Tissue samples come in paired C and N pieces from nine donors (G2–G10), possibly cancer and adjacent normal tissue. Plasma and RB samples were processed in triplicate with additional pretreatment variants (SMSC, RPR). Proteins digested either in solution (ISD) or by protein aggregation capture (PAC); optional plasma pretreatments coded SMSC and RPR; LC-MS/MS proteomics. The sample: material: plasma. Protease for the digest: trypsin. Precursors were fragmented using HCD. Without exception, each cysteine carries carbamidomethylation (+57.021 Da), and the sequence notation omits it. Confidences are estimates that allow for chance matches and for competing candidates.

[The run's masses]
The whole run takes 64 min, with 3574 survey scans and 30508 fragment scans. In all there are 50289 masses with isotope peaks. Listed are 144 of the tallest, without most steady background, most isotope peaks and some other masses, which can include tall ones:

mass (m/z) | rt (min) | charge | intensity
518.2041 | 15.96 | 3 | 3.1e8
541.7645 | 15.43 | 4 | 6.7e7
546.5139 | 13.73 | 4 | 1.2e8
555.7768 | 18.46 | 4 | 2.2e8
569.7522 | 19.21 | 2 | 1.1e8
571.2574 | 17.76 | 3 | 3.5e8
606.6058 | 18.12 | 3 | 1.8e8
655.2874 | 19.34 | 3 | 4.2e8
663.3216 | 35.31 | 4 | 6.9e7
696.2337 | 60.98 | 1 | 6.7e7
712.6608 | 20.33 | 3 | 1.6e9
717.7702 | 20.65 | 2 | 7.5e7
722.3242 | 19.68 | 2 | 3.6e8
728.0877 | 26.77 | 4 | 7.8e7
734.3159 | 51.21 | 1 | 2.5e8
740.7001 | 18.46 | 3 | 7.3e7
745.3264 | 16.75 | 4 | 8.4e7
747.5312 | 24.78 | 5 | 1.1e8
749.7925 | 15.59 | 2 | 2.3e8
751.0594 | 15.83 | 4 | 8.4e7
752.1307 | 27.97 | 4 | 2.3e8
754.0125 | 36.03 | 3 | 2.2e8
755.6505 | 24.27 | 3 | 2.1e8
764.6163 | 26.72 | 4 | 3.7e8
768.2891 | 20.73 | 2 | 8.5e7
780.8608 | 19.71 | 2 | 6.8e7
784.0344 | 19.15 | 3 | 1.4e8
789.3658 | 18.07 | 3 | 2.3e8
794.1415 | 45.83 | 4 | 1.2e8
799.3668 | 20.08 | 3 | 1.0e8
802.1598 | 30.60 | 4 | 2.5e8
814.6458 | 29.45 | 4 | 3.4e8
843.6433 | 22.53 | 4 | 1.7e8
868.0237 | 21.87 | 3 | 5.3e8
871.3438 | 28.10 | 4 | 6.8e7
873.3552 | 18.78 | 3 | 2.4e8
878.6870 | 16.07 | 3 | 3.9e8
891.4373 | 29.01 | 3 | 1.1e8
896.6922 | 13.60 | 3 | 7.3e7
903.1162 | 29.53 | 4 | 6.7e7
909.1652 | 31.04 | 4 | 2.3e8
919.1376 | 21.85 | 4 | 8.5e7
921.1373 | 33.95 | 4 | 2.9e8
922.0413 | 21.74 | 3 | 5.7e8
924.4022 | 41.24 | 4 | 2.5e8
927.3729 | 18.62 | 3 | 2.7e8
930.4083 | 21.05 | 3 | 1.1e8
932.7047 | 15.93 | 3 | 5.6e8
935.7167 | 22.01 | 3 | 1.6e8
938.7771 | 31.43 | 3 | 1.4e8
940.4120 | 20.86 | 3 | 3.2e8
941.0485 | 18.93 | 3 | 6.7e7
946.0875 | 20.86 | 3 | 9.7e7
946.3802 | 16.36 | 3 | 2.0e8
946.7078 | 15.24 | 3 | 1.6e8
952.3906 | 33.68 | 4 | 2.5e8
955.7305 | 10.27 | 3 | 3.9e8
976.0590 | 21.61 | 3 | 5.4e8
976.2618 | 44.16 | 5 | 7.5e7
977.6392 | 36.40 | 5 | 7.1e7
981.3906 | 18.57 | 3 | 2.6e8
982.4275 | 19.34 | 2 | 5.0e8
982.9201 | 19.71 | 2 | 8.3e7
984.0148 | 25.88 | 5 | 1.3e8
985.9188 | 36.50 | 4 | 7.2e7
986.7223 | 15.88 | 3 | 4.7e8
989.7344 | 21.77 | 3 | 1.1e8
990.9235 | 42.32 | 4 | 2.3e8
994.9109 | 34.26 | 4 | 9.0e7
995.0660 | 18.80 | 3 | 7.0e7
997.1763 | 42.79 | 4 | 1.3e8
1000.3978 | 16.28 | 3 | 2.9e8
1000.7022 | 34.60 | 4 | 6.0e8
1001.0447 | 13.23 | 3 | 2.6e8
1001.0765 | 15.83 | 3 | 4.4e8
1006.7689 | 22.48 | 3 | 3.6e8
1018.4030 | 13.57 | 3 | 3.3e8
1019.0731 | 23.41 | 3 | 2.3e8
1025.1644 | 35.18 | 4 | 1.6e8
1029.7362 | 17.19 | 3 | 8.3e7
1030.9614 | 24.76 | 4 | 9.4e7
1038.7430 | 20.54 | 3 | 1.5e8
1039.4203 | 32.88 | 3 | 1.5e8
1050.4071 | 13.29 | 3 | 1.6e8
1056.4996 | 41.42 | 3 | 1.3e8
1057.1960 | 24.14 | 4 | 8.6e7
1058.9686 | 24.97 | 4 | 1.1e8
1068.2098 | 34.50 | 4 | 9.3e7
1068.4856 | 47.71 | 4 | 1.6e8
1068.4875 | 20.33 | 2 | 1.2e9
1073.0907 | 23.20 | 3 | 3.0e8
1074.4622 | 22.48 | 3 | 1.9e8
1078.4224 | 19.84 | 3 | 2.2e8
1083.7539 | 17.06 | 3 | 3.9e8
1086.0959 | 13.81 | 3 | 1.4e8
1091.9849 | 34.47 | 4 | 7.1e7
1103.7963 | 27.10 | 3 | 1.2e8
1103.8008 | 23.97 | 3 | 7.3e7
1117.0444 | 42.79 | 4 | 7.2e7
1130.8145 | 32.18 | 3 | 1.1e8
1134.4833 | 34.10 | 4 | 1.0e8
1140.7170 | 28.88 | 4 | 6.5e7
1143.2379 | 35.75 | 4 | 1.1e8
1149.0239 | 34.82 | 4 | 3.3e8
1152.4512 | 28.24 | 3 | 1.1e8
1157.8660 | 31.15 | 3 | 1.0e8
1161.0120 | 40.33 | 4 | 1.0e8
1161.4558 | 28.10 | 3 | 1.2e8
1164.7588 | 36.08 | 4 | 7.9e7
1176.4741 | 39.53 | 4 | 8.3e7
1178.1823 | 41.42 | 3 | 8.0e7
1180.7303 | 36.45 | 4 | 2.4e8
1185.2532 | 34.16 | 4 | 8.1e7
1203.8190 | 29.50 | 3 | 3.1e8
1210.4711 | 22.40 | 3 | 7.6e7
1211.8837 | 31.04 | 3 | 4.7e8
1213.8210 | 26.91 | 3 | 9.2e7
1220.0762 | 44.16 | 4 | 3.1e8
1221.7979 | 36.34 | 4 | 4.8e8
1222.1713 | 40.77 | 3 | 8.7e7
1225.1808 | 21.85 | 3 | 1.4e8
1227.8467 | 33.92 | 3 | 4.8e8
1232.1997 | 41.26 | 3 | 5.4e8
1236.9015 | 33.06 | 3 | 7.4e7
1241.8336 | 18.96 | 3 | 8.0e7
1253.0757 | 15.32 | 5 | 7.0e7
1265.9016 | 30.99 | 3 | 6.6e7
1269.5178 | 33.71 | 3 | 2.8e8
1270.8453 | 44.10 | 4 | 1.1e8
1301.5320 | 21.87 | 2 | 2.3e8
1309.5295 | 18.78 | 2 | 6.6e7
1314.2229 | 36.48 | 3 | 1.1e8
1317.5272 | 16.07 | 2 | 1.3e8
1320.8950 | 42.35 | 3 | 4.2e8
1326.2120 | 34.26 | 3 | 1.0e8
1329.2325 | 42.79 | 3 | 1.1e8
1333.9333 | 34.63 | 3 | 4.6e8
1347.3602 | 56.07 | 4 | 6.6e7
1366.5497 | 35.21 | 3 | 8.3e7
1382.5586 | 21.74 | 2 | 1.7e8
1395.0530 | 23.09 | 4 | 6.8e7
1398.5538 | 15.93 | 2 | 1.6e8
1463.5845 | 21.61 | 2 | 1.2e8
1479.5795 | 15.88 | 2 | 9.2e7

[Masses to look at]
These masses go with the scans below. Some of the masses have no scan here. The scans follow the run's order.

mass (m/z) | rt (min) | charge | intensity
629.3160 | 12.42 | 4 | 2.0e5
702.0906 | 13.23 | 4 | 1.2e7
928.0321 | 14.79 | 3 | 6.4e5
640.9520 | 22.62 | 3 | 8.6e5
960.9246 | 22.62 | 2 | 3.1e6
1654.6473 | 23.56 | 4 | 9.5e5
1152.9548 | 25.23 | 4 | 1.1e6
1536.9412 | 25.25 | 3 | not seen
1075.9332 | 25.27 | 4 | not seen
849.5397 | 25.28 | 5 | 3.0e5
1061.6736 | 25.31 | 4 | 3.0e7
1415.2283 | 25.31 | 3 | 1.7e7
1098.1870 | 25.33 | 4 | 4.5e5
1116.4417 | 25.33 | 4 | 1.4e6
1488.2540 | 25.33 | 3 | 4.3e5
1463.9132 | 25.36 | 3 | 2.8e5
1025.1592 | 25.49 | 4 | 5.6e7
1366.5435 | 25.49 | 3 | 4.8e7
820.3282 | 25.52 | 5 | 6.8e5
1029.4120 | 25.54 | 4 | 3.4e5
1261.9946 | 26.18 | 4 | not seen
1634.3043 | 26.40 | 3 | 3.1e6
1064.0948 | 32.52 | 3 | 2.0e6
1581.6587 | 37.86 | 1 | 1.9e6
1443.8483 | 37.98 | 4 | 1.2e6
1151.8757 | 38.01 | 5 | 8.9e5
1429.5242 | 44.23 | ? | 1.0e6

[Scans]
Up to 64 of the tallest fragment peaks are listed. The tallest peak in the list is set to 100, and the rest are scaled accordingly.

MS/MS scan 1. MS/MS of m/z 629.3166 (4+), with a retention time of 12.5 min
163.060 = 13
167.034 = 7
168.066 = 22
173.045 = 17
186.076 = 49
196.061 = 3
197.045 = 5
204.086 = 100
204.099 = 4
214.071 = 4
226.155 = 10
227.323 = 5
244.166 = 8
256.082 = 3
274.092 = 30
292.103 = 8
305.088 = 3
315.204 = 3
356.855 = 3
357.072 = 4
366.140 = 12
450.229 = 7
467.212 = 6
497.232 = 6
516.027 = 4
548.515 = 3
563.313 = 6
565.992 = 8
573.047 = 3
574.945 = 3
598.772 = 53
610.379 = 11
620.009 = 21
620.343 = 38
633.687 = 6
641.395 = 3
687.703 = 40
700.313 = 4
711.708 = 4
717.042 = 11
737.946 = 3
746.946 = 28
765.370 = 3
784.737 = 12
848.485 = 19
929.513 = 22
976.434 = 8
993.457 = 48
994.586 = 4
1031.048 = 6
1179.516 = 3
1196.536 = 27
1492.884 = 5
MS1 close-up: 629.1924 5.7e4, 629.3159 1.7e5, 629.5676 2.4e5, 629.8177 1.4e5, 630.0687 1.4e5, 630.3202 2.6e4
Fragment matches: -
Best hit: unassigned

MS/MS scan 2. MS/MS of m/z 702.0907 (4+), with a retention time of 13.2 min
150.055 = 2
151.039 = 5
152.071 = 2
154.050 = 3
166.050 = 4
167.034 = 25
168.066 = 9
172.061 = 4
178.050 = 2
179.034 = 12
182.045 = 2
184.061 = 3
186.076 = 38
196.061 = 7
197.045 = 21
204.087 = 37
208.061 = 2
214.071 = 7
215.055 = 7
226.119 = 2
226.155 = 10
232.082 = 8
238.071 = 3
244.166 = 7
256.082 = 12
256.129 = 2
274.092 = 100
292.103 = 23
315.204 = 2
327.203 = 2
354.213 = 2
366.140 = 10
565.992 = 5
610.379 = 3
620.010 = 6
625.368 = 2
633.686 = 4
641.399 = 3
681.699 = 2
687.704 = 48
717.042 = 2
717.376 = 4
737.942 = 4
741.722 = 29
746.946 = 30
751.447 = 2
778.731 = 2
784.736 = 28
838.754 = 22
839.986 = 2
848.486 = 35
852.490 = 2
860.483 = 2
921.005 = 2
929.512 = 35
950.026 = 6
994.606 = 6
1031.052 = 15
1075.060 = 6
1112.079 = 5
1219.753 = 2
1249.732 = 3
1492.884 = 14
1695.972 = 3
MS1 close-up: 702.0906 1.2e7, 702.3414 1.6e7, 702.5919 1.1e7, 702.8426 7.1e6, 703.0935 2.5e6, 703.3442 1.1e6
Fragment matches: -
Best hit: unknown

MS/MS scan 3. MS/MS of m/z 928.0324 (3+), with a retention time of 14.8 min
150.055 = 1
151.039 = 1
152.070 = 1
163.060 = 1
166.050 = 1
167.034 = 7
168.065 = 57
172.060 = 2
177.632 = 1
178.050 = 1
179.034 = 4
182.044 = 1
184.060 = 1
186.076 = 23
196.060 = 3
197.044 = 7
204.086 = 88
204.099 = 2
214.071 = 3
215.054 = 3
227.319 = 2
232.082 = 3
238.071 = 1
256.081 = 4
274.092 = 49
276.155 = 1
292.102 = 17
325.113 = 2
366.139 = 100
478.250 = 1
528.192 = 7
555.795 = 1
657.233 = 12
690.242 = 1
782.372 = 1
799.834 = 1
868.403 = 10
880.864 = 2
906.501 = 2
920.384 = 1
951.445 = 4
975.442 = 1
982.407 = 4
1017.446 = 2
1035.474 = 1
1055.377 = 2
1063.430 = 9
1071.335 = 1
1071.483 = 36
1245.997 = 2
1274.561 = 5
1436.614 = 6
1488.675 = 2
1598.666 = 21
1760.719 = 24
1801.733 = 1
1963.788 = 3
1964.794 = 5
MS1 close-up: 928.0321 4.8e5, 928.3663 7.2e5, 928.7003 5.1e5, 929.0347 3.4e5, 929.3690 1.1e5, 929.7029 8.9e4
Fragment matches: y2 +EK at 276.155, y4 +TT at 478.250, oxonium HexNAc-2H2O at 168.065, oxonium HexNAc-H2O at 186.076, oxonium HexNAc at 204.086, oxonium NeuAc-H2O at 274.092, oxonium NeuAc at 292.102, oxonium HexHexNAc at 366.139, oxonium Hex2HexNAc at 528.192, oxonium HexHexNAcNeuAc at 657.233, Y4^2 at 799.834, Y0 at 868.403, Y5^2 at 880.864, Y1 at 1071.483, Y2 at 1274.561, Y3 at 1436.614, Y4 at 1598.666, Y5 at 1760.719
Best hit: FN[Glycan:HexNAc4Hex5NeuAc1]ETTEK, 90%

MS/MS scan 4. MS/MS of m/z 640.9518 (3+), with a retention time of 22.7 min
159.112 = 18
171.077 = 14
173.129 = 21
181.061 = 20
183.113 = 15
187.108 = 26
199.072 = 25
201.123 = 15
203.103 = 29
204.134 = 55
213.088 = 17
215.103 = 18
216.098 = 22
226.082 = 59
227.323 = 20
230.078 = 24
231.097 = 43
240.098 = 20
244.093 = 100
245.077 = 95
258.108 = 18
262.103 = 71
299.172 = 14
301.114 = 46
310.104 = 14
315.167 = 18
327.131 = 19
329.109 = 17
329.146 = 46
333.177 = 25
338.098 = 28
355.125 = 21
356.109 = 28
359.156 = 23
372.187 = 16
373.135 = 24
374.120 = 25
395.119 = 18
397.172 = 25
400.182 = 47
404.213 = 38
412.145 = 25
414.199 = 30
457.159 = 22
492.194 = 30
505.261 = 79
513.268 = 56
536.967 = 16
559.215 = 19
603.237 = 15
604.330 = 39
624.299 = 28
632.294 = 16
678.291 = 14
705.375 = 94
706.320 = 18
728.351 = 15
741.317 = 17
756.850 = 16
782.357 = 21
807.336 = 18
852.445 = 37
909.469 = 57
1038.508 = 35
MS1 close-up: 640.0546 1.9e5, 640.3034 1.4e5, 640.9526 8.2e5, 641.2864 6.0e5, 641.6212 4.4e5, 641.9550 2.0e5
Fragment matches: y2 +QD at 262.103, y4 +TE at 492.194, y6 +SV at 678.291, y7 +E at 807.336, b2 +VD at 215.103, b3 +N at 329.146, b4 +A at 400.182, b5 +L at 513.268, b7 +QS at 728.351, y2-H2O at 244.093, y2-NH3 at 245.077, y3-H2O at 373.135, y3-NH3 at 374.120, b6-NH3 at 624.299, a2 at 187.108, a4 at 372.187, internal NAL at 299.172, internal DNA at 301.114, internal TEQ at 359.156, internal DNAL at 414.199
Best hit: VDNALQSGNSQESVTEQD, 99%

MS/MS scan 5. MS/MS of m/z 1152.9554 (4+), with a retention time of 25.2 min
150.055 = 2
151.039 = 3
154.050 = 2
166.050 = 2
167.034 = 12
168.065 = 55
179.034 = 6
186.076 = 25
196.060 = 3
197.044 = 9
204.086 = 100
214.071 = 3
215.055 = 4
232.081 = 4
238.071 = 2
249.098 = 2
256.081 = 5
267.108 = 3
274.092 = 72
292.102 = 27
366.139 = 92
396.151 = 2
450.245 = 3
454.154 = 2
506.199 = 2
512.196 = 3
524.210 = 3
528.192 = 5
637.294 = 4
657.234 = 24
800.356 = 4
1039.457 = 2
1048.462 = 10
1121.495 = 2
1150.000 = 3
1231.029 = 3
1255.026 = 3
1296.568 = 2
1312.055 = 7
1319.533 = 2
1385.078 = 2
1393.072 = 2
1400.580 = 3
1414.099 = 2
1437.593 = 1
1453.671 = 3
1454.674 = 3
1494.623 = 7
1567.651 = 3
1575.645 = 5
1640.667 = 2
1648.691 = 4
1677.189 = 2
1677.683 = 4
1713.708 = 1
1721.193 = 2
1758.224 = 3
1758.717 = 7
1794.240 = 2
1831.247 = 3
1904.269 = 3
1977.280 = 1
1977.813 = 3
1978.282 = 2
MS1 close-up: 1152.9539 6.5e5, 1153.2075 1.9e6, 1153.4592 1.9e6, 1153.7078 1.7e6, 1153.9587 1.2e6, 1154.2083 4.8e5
Fragment matches: y3 +FQR at 450.245, b2 +EH at 267.108, b3 +E at 396.151, b5 +GA at 524.210, b6 +I at 637.294, b7 +Y at 800.356, b2-H2O at 249.098, b5-H2O at 506.199, oxonium HexNAc-2H2O at 168.065, oxonium HexNAc-H2O at 186.076, oxonium HexNAc at 204.086, oxonium NeuAc-H2O at 274.092, oxonium NeuAc at 292.102, oxonium HexHexNAc at 366.139, oxonium HexHexNAcFuc at 512.196, oxonium Hex2HexNAc at 528.192, oxonium HexHexNAcNeuAc at 657.234, Y1^2 at 1048.462, Y1+Fuc^2 at 1121.495, Y2^2 at 1150.000, Y3^2 at 1231.029, Y4^2 at 1312.055, Y5^2 at 1393.072
Best hit: EHEGAIYPDN[Glycan:HexNAc5Hex6Fuc1NeuAc2]TTDFQR, 90%

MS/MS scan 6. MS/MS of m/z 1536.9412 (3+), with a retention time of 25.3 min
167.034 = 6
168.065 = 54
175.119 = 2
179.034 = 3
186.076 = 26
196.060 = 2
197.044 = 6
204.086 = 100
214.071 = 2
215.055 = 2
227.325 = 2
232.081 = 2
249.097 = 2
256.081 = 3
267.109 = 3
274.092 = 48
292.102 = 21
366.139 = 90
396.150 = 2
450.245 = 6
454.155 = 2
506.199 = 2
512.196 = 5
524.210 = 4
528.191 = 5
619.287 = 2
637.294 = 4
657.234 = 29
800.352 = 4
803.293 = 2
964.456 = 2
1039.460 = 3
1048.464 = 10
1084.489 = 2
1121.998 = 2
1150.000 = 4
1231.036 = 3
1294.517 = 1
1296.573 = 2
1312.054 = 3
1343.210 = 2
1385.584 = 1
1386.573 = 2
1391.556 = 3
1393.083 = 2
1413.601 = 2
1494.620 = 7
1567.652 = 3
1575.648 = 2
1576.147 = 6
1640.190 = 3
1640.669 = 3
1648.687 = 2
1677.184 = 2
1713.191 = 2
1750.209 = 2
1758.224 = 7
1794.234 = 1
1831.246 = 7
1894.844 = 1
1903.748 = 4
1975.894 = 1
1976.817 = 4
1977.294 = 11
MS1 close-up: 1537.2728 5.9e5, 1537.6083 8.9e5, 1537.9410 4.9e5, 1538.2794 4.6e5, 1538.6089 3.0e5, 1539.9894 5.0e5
Fragment matches: y1 +R at 175.119, y3 +FQ at 450.245, b2 +EH at 267.109, b3 +E at 396.150, b5 +GA at 524.210, b6 +I at 637.294, b7 +Y at 800.352, b2-H2O at 249.097, b5-H2O at 506.199, b6-H2O at 619.287, oxonium HexNAc-2H2O at 168.065, oxonium HexNAc-H2O at 186.076, oxonium HexNAc at 204.086, oxonium NeuAc-H2O at 274.092, oxonium NeuAc at 292.102, oxonium HexHexNAc at 366.139, oxonium HexHexNAcFuc at 512.196, oxonium Hex2HexNAc at 528.191, oxonium HexHexNAcNeuAc at 657.234, Y1^2 at 1048.464, Y2^2 at 1150.000, Y3^2 at 1231.036, Y4^2 at 1312.054, Y5^2 at 1393.083
Best hit: EHEGAIYPDN[Glycan:HexNAc5Hex6Fuc1NeuAc2]TTDFQR, 90%

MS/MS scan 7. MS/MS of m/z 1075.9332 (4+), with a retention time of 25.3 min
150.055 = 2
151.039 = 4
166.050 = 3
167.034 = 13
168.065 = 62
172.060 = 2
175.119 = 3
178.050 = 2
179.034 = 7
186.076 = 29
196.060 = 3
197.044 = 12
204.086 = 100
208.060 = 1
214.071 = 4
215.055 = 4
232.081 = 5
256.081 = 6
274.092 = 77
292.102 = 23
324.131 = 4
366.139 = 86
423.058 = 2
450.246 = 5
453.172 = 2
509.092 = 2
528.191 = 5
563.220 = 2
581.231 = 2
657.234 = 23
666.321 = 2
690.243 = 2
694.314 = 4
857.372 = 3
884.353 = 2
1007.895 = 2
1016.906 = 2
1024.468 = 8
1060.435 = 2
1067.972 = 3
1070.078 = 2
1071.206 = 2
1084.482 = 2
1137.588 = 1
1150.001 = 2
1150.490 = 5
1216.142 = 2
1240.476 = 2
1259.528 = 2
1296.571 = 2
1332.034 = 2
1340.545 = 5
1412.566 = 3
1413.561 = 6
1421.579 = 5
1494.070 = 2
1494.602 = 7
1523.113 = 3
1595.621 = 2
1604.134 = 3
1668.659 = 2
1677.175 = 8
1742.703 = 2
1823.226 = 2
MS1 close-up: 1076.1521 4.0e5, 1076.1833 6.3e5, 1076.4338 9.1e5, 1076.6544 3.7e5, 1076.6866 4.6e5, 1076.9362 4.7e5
Fragment matches: -
Best hit: unassigned

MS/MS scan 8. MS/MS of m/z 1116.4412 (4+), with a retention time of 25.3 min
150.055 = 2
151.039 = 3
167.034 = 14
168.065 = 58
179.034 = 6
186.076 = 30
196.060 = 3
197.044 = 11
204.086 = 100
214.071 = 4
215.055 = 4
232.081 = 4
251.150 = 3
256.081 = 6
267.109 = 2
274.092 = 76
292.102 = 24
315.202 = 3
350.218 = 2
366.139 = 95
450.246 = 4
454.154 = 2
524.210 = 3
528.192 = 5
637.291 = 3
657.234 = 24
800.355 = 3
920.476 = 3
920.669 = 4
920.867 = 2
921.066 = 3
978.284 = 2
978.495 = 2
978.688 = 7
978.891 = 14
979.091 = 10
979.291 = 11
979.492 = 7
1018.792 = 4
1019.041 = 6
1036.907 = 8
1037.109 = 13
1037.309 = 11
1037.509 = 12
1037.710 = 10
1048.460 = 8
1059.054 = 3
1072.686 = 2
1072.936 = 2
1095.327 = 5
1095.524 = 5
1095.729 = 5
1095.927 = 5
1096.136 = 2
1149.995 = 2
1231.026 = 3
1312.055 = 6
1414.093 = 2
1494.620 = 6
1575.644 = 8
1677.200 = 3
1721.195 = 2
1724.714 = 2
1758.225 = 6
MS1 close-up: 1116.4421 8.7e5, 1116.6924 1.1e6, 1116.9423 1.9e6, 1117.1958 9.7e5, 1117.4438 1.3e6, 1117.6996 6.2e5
Fragment matches: y3 +FQR at 450.246, b2 +EH at 267.109, b5 +EGA at 524.210, b6 +I at 637.291, b7 +Y at 800.355, oxonium HexNAc-2H2O at 168.065, oxonium HexNAc-H2O at 186.076, oxonium HexNAc at 204.086, oxonium NeuAc-H2O at 274.092, oxonium NeuAc at 292.102, oxonium HexHexNAc at 366.139, oxonium Hex2HexNAc at 528.192, oxonium HexHexNAcNeuAc at 657.234, Y1^2 at 1048.460, Y2^2 at 1149.995, Y3^2 at 1231.026, Y4^2 at 1312.055
Best hit: EHEGAIYPDN[Glycan:HexNAc5Hex6NeuAc2]TTDFQR, 90%

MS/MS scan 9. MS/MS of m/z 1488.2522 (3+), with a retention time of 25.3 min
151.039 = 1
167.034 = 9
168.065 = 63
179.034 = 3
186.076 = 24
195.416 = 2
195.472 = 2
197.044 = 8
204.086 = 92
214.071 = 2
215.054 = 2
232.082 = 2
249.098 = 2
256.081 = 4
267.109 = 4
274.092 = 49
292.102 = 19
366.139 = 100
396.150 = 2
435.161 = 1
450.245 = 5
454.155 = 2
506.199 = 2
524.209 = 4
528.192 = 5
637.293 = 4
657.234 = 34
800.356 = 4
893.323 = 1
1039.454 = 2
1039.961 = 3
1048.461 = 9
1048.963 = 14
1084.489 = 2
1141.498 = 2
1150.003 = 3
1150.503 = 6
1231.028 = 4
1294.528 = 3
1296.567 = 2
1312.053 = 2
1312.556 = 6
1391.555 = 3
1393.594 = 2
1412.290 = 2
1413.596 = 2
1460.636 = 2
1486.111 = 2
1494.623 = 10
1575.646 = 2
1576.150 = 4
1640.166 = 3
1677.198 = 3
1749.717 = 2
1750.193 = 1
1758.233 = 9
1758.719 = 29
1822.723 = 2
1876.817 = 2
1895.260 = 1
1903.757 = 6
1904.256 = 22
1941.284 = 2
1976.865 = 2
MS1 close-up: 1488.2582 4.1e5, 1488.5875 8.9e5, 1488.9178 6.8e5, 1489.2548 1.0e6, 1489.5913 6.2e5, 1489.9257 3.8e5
Fragment matches: y3 +FQR at 450.245, b2 +EH at 267.109, b3 +E at 396.150, b5 +GA at 524.209, b6 +I at 637.293, b7 +Y at 800.356, b2-H2O at 249.098, b4-H2O at 435.161, b5-H2O at 506.199, oxonium HexNAc-2H2O at 168.065, oxonium HexNAc-H2O at 186.076, oxonium HexNAc at 204.086, oxonium NeuAc-H2O at 274.092, oxonium NeuAc at 292.102, oxonium HexHexNAc at 366.139, oxonium Hex2HexNAc at 528.192, oxonium HexHexNAcNeuAc at 657.234, Y1^2 at 1048.461, Y2^2 at 1150.003, Y3^2 at 1231.028, Y4^2 at 1312.053, Y1^2 M+1 at 1048.963, Y2^2 M+1 at 1150.503, Y4^2 M+1 at 1312.556
Best hit: EHEGAIYPDN[Glycan:HexNAc5Hex6NeuAc2]TTDFQR, 90%

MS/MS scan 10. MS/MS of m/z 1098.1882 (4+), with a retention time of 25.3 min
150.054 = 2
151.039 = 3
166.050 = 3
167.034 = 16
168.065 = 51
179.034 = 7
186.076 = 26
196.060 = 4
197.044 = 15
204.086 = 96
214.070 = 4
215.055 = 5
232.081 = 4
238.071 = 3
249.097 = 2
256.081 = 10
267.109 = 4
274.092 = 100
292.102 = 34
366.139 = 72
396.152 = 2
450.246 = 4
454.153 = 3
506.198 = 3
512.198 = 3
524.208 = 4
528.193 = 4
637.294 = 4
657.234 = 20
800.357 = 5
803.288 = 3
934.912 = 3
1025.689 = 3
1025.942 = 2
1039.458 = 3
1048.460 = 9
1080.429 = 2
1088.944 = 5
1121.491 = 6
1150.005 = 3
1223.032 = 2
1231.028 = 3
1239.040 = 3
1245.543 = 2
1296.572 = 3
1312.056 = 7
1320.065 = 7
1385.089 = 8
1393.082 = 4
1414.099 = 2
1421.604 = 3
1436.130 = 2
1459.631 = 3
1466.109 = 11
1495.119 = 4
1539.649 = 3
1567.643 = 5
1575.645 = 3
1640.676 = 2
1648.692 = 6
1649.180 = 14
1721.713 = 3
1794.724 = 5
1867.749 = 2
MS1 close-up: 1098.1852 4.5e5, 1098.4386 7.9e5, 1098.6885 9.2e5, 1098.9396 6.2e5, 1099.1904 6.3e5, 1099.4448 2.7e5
Fragment matches: y3 +FQR at 450.246, b2 +EH at 267.109, b3 +E at 396.152, b5 +GA at 524.208, b6 +I at 637.294, b7 +Y at 800.357, b2-H2O at 249.097, b5-H2O at 506.198, oxonium HexNAc-2H2O at 168.065, oxonium HexNAc-H2O at 186.076, oxonium HexNAc at 204.086, oxonium HexHexNAc at 366.139, oxonium HexHexNAcFuc at 512.198, oxonium Hex2HexNAc at 528.193, Y1^2 at 1048.460, Y1+Fuc^2 at 1121.491, Y2^2 at 1150.005, Y2+Fuc^2 at 1223.032, Y3^2 at 1231.028, Y4^2 at 1312.056, Y5^2 at 1393.082
Best hit: EHEGAIYPDNTTDFQR with an N-glycan of about 2497 Da, composition not settled, 90%

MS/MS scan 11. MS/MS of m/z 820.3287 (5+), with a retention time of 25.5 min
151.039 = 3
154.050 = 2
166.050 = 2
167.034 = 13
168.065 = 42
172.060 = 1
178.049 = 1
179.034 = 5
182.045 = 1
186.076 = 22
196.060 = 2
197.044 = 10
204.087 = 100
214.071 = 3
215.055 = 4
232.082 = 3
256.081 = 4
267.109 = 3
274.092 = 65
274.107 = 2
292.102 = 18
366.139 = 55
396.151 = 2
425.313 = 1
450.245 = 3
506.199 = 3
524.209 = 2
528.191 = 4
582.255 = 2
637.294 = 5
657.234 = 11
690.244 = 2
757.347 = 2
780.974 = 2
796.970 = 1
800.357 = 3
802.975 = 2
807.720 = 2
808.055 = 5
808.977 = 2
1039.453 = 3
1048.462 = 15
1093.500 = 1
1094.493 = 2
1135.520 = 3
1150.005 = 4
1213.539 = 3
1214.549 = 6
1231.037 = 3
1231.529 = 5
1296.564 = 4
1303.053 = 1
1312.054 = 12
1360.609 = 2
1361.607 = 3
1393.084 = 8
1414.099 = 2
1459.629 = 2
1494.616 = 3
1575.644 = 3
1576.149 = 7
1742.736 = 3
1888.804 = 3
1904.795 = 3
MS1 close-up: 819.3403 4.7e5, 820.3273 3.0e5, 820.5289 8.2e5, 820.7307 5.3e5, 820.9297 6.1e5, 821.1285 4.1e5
Fragment matches: y3 +FQR at 450.245, y9 at 1093.500, b2 +EH at 267.109, b3 +E at 396.151, b5 +GA at 524.209, b6 +I at 637.294, b7 +Y at 800.357, b5-H2O at 506.199, oxonium HexNAc-2H2O at 168.065, oxonium HexNAc-H2O at 186.076, oxonium HexNAc at 204.087, oxonium NeuAc-H2O at 274.092, oxonium NeuAc at 292.102, oxonium HexHexNAc at 366.139, oxonium Hex2HexNAc at 528.191, oxonium HexHexNAcNeuAc at 657.234, Y1^2 at 1048.462, Y2^2 at 1150.005, Y3^2 at 1231.037, Y4^2 at 1312.054, Y5^2 at 1393.084, Y3^2 M+1 at 1231.529
Best hit: EHEGAIYPDN[Glycan:HexNAc4Hex5NeuAc2]TTDFQR, 90%

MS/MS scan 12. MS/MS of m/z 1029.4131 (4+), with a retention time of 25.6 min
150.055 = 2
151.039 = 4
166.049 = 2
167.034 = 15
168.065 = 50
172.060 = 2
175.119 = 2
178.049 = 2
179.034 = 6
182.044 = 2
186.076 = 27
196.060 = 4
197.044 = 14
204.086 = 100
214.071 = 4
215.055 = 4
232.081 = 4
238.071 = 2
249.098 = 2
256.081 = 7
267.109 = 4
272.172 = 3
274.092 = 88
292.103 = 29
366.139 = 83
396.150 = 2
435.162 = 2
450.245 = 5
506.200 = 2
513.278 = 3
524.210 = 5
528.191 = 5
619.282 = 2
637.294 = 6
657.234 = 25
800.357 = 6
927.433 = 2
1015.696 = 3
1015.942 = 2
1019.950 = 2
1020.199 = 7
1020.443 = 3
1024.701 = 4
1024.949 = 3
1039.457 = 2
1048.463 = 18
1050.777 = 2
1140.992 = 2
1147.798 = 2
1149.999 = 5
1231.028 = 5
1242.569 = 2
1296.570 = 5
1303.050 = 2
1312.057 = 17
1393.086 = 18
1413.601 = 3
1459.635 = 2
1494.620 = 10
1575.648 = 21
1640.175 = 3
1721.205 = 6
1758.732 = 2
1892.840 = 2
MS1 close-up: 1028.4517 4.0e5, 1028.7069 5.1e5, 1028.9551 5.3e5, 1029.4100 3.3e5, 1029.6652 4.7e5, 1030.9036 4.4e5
Fragment matches: y1 +R at 175.119, y3 +FQ at 450.245, b2 +EH at 267.109, b3 +E at 396.150, b5 +GA at 524.210, b6 +I at 637.294, b7 +Y at 800.357, b2-H2O at 249.098, b4-H2O at 435.162, b5-H2O at 506.200, b6-H2O at 619.282, oxonium HexNAc-2H2O at 168.065, oxonium HexNAc-H2O at 186.076, oxonium HexNAc at 204.086, oxonium NeuAc-H2O at 274.092, oxonium NeuAc at 292.103, oxonium HexHexNAc at 366.139, oxonium Hex2HexNAc at 528.191, oxonium HexHexNAcNeuAc at 657.234, Y1^2 at 1048.463, Y2^2 at 1149.999, Y3^2 at 1231.028, Y4^2 at 1312.057, Y5^2 at 1393.086, Y0 at 1892.840
Best hit: EHEGAIYPDNTTDFQR with an N-glycan of about 2222 Da, composition not settled, 90%

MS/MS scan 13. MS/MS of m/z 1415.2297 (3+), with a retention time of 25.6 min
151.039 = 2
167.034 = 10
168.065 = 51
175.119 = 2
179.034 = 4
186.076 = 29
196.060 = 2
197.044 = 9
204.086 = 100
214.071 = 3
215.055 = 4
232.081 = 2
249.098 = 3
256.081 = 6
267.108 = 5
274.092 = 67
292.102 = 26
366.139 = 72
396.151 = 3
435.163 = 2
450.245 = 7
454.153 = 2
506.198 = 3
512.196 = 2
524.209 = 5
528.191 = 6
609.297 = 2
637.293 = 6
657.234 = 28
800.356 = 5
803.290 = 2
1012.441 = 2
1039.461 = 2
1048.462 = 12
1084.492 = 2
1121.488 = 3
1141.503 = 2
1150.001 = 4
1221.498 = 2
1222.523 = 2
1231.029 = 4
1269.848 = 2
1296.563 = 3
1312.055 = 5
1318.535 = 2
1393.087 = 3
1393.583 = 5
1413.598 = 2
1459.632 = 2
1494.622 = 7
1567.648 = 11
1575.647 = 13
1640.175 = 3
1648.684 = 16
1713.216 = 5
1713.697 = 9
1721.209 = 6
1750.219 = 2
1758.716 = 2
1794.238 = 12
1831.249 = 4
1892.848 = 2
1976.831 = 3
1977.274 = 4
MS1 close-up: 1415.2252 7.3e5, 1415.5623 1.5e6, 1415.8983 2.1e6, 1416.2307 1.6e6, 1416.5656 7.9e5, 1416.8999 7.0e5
Fragment matches: y1 +R at 175.119, y3 +FQ at 450.245, b2 +EH at 267.108, b3 +E at 396.151, b5 +GA at 524.209, b6 +I at 637.293, b7 +Y at 800.356, b9 +PD at 1012.441, b2-H2O at 249.098, b4-H2O at 435.163, b5-H2O at 506.198, a6 at 609.297, oxonium HexNAc-2H2O at 168.065, oxonium HexNAc-H2O at 186.076, oxonium HexNAc at 204.086, oxonium NeuAc-H2O at 274.092, oxonium NeuAc at 292.102, oxonium HexHexNAc at 366.139, oxonium HexHexNAcFuc at 512.196, oxonium Hex2HexNAc at 528.191, oxonium HexHexNAcNeuAc at 657.234, Y1^2 at 1048.462, Y1+Fuc^2 at 1121.488, Y2^2 at 1150.001, Y3^2 at 1231.029, Y4^2 at 1312.055, Y5^2 at 1393.087, Y0 at 1892.848, Y5^2 M+1 at 1393.583
Best hit: EHEGAIYPDN[Glycan:HexNAc4Hex5Fuc1NeuAc2]TTDFQR, 90%

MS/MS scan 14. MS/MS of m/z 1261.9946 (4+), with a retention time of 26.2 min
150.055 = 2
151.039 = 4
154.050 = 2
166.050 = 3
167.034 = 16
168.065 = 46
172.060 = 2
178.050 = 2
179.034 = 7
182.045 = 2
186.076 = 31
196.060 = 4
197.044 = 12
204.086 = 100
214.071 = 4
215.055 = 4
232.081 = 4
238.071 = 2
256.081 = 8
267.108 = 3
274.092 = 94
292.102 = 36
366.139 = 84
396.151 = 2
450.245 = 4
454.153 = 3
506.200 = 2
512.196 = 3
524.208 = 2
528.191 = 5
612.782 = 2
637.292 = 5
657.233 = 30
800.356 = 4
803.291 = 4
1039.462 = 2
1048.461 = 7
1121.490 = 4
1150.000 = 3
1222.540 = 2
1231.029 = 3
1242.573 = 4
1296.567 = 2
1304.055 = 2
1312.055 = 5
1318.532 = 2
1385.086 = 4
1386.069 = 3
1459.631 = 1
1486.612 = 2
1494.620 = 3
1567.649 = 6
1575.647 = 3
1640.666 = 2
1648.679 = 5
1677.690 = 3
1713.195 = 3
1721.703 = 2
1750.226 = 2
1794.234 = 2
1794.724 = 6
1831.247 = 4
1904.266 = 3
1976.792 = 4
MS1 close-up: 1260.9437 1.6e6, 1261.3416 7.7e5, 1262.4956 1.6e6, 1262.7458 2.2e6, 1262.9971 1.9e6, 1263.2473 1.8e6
Fragment matches: y3 +FQR at 450.245, b2 +EH at 267.108, b3 +E at 396.151, b5 +GA at 524.208, b6 +I at 637.292, b7 +Y at 800.356, b5-H2O at 506.200, oxonium HexNAc-2H2O at 168.065, oxonium HexNAc-H2O at 186.076, oxonium HexNAc at 204.086, oxonium NeuAc-H2O at 274.092, oxonium NeuAc at 292.102, oxonium HexHexNAc at 366.139, oxonium Hex2HexNAc at 528.191, oxonium HexHexNAcNeuAc at 657.233, Y1^2 at 1048.461, Y2^2 at 1150.000, Y3^2 at 1231.029, Y4^2 at 1312.055
Best hit: EHEGAIYPDNTTDFQR with an N-glycan of about 3152 Da, composition not settled, 90%

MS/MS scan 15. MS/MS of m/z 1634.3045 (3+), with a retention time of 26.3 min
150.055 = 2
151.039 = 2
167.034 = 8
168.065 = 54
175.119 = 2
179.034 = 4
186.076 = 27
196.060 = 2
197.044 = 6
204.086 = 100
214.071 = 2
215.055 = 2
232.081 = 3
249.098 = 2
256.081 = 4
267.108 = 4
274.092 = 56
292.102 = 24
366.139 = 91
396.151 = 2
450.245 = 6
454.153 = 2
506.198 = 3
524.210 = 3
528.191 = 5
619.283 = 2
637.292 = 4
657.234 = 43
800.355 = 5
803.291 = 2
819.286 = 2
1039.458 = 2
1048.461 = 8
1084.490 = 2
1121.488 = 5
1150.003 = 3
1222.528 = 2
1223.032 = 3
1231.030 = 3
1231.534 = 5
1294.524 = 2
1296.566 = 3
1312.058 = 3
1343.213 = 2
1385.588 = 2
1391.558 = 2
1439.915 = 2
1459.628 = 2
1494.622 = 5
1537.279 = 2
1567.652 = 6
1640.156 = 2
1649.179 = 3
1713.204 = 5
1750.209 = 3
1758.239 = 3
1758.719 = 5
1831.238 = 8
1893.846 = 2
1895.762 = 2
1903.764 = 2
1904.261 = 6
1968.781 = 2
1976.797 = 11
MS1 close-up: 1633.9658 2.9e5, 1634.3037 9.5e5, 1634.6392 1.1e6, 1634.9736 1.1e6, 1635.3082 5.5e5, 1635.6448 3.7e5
Fragment matches: y1 +R at 175.119, y3 +FQ at 450.245, b2 +EH at 267.108, b3 +E at 396.151, b5 +GA at 524.210, b6 +I at 637.292, b7 +Y at 800.355, b2-H2O at 249.098, b5-H2O at 506.198, b6-H2O at 619.283, oxonium HexNAc-2H2O at 168.065, oxonium HexNAc-H2O at 186.076, oxonium HexNAc at 204.086, oxonium NeuAc-H2O at 274.092, oxonium NeuAc at 292.102, oxonium HexHexNAc at 366.139, oxonium Hex2HexNAc at 528.191, oxonium HexHexNAcNeuAc at 657.234, Y1^2 at 1048.461, Y1+Fuc^2 at 1121.488, Y2^2 at 1150.003, Y2+Fuc^2 at 1223.032, Y3^2 at 1231.030, Y4^2 at 1312.058, Y3^2 M+1 at 1231.534
Best hit: EHEGAIYPDN[Glycan:HexNAc5Hex6Fuc1NeuAc3]TTDFQR picked at isotope +1, 90%

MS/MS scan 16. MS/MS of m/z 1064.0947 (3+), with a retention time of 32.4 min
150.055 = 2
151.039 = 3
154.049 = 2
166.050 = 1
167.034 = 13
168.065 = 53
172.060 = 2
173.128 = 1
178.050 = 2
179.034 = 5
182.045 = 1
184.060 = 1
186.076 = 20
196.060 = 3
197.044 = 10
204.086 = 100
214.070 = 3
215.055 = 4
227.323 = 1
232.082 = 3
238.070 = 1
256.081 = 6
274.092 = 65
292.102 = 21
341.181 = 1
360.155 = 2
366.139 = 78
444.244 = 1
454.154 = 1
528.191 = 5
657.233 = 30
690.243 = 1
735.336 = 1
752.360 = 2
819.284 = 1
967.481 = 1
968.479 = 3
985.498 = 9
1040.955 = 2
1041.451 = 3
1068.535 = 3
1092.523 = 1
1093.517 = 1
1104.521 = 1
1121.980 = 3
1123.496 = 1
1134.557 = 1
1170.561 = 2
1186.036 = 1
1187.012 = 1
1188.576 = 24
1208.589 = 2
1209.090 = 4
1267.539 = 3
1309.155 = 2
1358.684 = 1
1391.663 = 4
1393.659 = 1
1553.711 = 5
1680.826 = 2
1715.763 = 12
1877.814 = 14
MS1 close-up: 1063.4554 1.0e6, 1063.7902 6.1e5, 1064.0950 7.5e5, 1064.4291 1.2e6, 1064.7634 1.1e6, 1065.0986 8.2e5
Fragment matches: -
Best hit: unknown

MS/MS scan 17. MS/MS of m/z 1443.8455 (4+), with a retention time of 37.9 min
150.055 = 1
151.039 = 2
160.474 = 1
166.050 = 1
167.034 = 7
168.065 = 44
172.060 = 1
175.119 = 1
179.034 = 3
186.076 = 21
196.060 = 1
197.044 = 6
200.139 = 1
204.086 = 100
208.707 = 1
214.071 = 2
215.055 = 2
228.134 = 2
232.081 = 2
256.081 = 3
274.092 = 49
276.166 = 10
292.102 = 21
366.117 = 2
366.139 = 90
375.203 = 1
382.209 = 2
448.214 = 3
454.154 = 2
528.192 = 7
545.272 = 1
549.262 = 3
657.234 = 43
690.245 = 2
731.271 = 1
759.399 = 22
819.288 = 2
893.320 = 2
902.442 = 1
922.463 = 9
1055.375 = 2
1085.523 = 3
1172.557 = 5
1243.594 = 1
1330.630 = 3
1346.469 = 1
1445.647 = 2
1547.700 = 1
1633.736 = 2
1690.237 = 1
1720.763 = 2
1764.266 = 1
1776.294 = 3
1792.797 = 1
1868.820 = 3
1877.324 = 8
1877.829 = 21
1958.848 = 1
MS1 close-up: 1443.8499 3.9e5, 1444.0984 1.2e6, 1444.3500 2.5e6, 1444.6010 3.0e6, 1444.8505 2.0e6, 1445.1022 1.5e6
Fragment matches: -
Best hit: no peptide assigned

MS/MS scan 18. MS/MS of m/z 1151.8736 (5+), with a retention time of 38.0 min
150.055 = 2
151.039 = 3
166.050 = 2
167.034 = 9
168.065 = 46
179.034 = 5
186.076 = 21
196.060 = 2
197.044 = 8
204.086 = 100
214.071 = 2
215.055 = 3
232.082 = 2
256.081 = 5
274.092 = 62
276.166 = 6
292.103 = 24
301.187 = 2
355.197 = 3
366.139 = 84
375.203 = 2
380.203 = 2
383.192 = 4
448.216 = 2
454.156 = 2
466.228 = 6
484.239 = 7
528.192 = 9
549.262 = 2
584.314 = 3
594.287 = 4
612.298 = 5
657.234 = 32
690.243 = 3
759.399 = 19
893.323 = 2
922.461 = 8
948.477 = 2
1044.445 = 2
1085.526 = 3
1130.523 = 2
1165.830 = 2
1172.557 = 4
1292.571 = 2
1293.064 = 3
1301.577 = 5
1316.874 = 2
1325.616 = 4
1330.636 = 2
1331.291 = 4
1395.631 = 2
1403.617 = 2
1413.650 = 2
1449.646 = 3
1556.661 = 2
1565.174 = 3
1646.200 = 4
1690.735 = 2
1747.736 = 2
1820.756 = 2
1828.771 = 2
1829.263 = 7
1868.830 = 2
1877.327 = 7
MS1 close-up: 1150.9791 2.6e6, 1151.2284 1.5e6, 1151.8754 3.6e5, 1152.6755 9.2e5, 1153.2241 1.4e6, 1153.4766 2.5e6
Fragment matches: -
Best hit: none found

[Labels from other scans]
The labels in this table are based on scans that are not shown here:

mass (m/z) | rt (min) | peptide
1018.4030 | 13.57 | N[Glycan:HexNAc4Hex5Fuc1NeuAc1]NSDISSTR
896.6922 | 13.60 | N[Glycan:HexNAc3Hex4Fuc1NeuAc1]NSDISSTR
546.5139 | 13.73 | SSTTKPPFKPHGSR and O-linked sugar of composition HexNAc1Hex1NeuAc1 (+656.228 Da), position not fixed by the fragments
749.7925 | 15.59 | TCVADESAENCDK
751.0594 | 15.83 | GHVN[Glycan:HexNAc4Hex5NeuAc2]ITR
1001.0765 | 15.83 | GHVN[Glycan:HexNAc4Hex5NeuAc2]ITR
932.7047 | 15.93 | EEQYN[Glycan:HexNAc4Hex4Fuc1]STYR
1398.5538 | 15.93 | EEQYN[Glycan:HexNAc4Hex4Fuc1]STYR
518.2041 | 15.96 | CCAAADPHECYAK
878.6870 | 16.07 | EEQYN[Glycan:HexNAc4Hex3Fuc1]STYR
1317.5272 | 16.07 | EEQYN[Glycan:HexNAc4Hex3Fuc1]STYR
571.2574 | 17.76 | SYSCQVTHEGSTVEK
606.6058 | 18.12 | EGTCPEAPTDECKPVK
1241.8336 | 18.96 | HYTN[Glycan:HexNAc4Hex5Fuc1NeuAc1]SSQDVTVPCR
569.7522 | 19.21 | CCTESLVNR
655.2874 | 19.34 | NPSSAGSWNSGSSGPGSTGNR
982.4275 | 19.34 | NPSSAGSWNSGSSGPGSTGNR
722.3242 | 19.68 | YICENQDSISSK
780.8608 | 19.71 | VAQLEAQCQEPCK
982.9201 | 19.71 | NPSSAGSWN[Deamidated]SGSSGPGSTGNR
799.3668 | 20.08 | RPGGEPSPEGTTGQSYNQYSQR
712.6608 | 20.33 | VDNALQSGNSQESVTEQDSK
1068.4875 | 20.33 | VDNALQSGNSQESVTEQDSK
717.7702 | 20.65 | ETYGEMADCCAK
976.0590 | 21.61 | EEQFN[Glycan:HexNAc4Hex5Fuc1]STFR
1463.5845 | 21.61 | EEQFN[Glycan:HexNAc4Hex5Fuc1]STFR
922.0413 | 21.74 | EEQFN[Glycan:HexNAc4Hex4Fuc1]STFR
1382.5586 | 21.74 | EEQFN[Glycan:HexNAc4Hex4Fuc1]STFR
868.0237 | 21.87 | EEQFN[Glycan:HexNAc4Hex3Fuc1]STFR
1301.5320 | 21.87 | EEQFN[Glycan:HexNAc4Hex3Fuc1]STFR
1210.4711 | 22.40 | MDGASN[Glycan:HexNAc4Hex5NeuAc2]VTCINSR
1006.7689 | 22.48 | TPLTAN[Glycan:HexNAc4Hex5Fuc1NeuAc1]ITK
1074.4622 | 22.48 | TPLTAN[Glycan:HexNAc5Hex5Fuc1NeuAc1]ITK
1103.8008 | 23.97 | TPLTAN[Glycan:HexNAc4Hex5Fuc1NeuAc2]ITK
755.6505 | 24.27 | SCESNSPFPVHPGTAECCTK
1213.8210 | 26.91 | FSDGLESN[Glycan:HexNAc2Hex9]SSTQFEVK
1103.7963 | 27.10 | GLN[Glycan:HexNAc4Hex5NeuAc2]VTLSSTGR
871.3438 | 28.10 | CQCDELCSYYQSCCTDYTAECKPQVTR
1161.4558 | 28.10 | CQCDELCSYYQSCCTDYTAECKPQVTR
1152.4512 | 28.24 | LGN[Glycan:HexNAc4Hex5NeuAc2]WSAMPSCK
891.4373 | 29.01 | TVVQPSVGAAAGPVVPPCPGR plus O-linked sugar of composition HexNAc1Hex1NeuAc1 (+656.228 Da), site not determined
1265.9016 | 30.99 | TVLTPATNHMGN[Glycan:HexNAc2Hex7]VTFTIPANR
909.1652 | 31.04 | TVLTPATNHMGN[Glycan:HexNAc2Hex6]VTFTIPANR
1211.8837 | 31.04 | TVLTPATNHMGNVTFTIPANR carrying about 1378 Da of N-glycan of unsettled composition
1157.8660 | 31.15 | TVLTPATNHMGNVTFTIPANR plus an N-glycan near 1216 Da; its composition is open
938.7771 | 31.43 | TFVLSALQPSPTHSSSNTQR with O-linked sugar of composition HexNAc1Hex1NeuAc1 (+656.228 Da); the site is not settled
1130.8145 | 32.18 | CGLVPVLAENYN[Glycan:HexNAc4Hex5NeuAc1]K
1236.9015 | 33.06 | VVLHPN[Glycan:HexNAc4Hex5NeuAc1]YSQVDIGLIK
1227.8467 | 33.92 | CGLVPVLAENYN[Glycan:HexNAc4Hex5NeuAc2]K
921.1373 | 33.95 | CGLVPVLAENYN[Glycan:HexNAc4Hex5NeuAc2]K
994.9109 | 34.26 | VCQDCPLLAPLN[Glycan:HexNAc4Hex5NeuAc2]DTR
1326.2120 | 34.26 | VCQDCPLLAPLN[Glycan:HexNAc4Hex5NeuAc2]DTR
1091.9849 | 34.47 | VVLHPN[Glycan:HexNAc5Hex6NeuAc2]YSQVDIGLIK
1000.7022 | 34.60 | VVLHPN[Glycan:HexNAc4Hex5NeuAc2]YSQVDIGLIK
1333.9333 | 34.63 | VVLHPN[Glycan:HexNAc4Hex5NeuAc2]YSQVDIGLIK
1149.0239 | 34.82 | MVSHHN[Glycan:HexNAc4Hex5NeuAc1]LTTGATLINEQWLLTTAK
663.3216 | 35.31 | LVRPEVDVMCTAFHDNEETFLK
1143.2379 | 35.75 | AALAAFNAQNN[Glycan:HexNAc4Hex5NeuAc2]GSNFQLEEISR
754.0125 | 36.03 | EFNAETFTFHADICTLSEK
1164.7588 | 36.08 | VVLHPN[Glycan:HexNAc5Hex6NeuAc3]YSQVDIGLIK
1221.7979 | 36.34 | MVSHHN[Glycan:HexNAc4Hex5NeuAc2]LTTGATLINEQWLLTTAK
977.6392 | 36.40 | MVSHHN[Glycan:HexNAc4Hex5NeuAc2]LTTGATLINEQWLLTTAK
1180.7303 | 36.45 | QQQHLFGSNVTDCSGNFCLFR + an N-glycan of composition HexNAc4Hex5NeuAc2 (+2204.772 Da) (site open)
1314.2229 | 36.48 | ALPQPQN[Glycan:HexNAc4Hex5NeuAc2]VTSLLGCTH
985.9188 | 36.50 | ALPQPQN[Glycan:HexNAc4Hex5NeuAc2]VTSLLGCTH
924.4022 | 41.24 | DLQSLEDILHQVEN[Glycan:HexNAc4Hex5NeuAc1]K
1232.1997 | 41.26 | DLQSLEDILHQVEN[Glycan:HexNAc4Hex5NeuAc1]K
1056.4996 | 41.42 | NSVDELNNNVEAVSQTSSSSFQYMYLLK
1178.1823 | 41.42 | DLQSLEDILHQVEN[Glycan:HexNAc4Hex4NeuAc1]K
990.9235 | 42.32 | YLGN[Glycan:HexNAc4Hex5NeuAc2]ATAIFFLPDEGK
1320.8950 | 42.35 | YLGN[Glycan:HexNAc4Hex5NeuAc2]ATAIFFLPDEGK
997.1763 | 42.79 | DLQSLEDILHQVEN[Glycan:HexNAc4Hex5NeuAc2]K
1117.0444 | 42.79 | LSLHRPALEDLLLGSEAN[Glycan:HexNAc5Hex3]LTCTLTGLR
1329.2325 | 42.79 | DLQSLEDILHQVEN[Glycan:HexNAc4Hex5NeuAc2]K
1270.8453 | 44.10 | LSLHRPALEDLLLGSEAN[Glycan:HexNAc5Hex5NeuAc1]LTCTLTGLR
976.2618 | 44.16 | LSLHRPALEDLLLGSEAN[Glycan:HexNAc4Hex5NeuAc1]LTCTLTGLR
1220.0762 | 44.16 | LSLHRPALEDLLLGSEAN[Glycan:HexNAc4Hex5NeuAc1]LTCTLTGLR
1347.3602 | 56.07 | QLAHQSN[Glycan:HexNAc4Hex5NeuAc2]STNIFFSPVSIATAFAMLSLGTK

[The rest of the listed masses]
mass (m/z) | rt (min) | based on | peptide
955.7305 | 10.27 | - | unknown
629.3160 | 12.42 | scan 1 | unknown
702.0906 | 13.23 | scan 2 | unknown
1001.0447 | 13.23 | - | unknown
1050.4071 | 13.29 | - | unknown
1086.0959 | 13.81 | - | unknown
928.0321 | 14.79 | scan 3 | FN[Glycan:HexNAc4Hex5NeuAc1]ETTEK
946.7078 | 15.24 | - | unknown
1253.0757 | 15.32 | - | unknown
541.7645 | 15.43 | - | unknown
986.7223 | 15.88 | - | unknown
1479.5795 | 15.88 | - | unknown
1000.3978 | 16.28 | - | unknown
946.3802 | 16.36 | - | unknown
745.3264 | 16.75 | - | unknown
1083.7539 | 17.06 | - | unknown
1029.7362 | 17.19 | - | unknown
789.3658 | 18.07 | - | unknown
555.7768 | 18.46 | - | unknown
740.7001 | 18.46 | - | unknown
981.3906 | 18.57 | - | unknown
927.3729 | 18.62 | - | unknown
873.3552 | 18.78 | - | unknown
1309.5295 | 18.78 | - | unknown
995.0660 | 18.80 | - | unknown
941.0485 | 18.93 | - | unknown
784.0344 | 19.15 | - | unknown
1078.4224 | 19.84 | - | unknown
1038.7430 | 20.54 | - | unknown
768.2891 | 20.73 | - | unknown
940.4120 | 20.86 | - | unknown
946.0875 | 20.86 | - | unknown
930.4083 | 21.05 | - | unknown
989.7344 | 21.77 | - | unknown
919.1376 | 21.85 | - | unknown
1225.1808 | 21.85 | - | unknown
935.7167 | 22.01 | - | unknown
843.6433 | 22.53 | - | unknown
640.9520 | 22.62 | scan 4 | VDNALQSGNSQESVTEQD
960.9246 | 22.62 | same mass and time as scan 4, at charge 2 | VDNALQSGNSQESVTEQD
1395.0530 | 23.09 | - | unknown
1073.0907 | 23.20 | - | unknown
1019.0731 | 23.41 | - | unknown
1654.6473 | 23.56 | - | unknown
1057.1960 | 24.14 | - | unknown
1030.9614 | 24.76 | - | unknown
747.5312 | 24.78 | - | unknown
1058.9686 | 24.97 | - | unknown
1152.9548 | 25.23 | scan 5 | EHEGAIYPDN[Glycan:HexNAc5Hex6Fuc1NeuAc2]TTDFQR
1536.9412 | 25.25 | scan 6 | EHEGAIYPDN[Glycan:HexNAc5Hex6Fuc1NeuAc2]TTDFQR
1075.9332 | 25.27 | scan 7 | unknown
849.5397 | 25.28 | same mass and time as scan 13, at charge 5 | EHEGAIYPDN[Glycan:HexNAc4Hex5Fuc1NeuAc2]TTDFQR
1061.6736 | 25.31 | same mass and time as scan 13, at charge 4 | EHEGAIYPDN[Glycan:HexNAc4Hex5Fuc1NeuAc2]TTDFQR
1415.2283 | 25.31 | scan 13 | EHEGAIYPDN[Glycan:HexNAc4Hex5Fuc1NeuAc2]TTDFQR
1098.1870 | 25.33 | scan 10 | EHEGAIYPDNTTDFQR plus an N-glycan near 2497 Da; its composition is open
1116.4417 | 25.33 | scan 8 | EHEGAIYPDN[Glycan:HexNAc5Hex6NeuAc2]TTDFQR
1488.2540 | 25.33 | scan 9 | EHEGAIYPDN[Glycan:HexNAc5Hex6NeuAc2]TTDFQR
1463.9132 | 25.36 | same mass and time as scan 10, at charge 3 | EHEGAIYPDNTTDFQR, glycosylated (about 2497 Da of glycan, composition uncertain)
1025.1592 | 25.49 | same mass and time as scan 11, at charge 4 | EHEGAIYPDN[Glycan:HexNAc4Hex5NeuAc2]TTDFQR
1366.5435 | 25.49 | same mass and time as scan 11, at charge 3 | EHEGAIYPDN[Glycan:HexNAc4Hex5NeuAc2]TTDFQR
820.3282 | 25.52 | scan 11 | EHEGAIYPDN[Glycan:HexNAc4Hex5NeuAc2]TTDFQR
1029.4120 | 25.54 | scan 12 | EHEGAIYPDNTTDFQR carrying about 2222 Da of N-glycan of unsettled composition
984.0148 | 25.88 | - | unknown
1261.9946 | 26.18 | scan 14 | EHEGAIYPDNTTDFQR with an N-glycan of about 3152 Da, composition not settled
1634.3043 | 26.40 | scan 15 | EHEGAIYPDN[Glycan:HexNAc5Hex6Fuc1NeuAc3]TTDFQR picked at isotope +1
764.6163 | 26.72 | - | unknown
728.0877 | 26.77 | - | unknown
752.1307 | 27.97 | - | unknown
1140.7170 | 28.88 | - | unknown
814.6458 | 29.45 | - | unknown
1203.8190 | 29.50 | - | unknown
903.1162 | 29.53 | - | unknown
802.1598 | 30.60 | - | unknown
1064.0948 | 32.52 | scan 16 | unknown
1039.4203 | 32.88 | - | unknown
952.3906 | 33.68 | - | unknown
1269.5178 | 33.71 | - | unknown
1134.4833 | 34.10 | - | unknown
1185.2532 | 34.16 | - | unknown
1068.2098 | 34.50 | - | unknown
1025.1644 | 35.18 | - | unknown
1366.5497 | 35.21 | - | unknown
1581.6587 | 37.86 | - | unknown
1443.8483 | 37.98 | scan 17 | unknown
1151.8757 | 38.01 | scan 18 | unknown
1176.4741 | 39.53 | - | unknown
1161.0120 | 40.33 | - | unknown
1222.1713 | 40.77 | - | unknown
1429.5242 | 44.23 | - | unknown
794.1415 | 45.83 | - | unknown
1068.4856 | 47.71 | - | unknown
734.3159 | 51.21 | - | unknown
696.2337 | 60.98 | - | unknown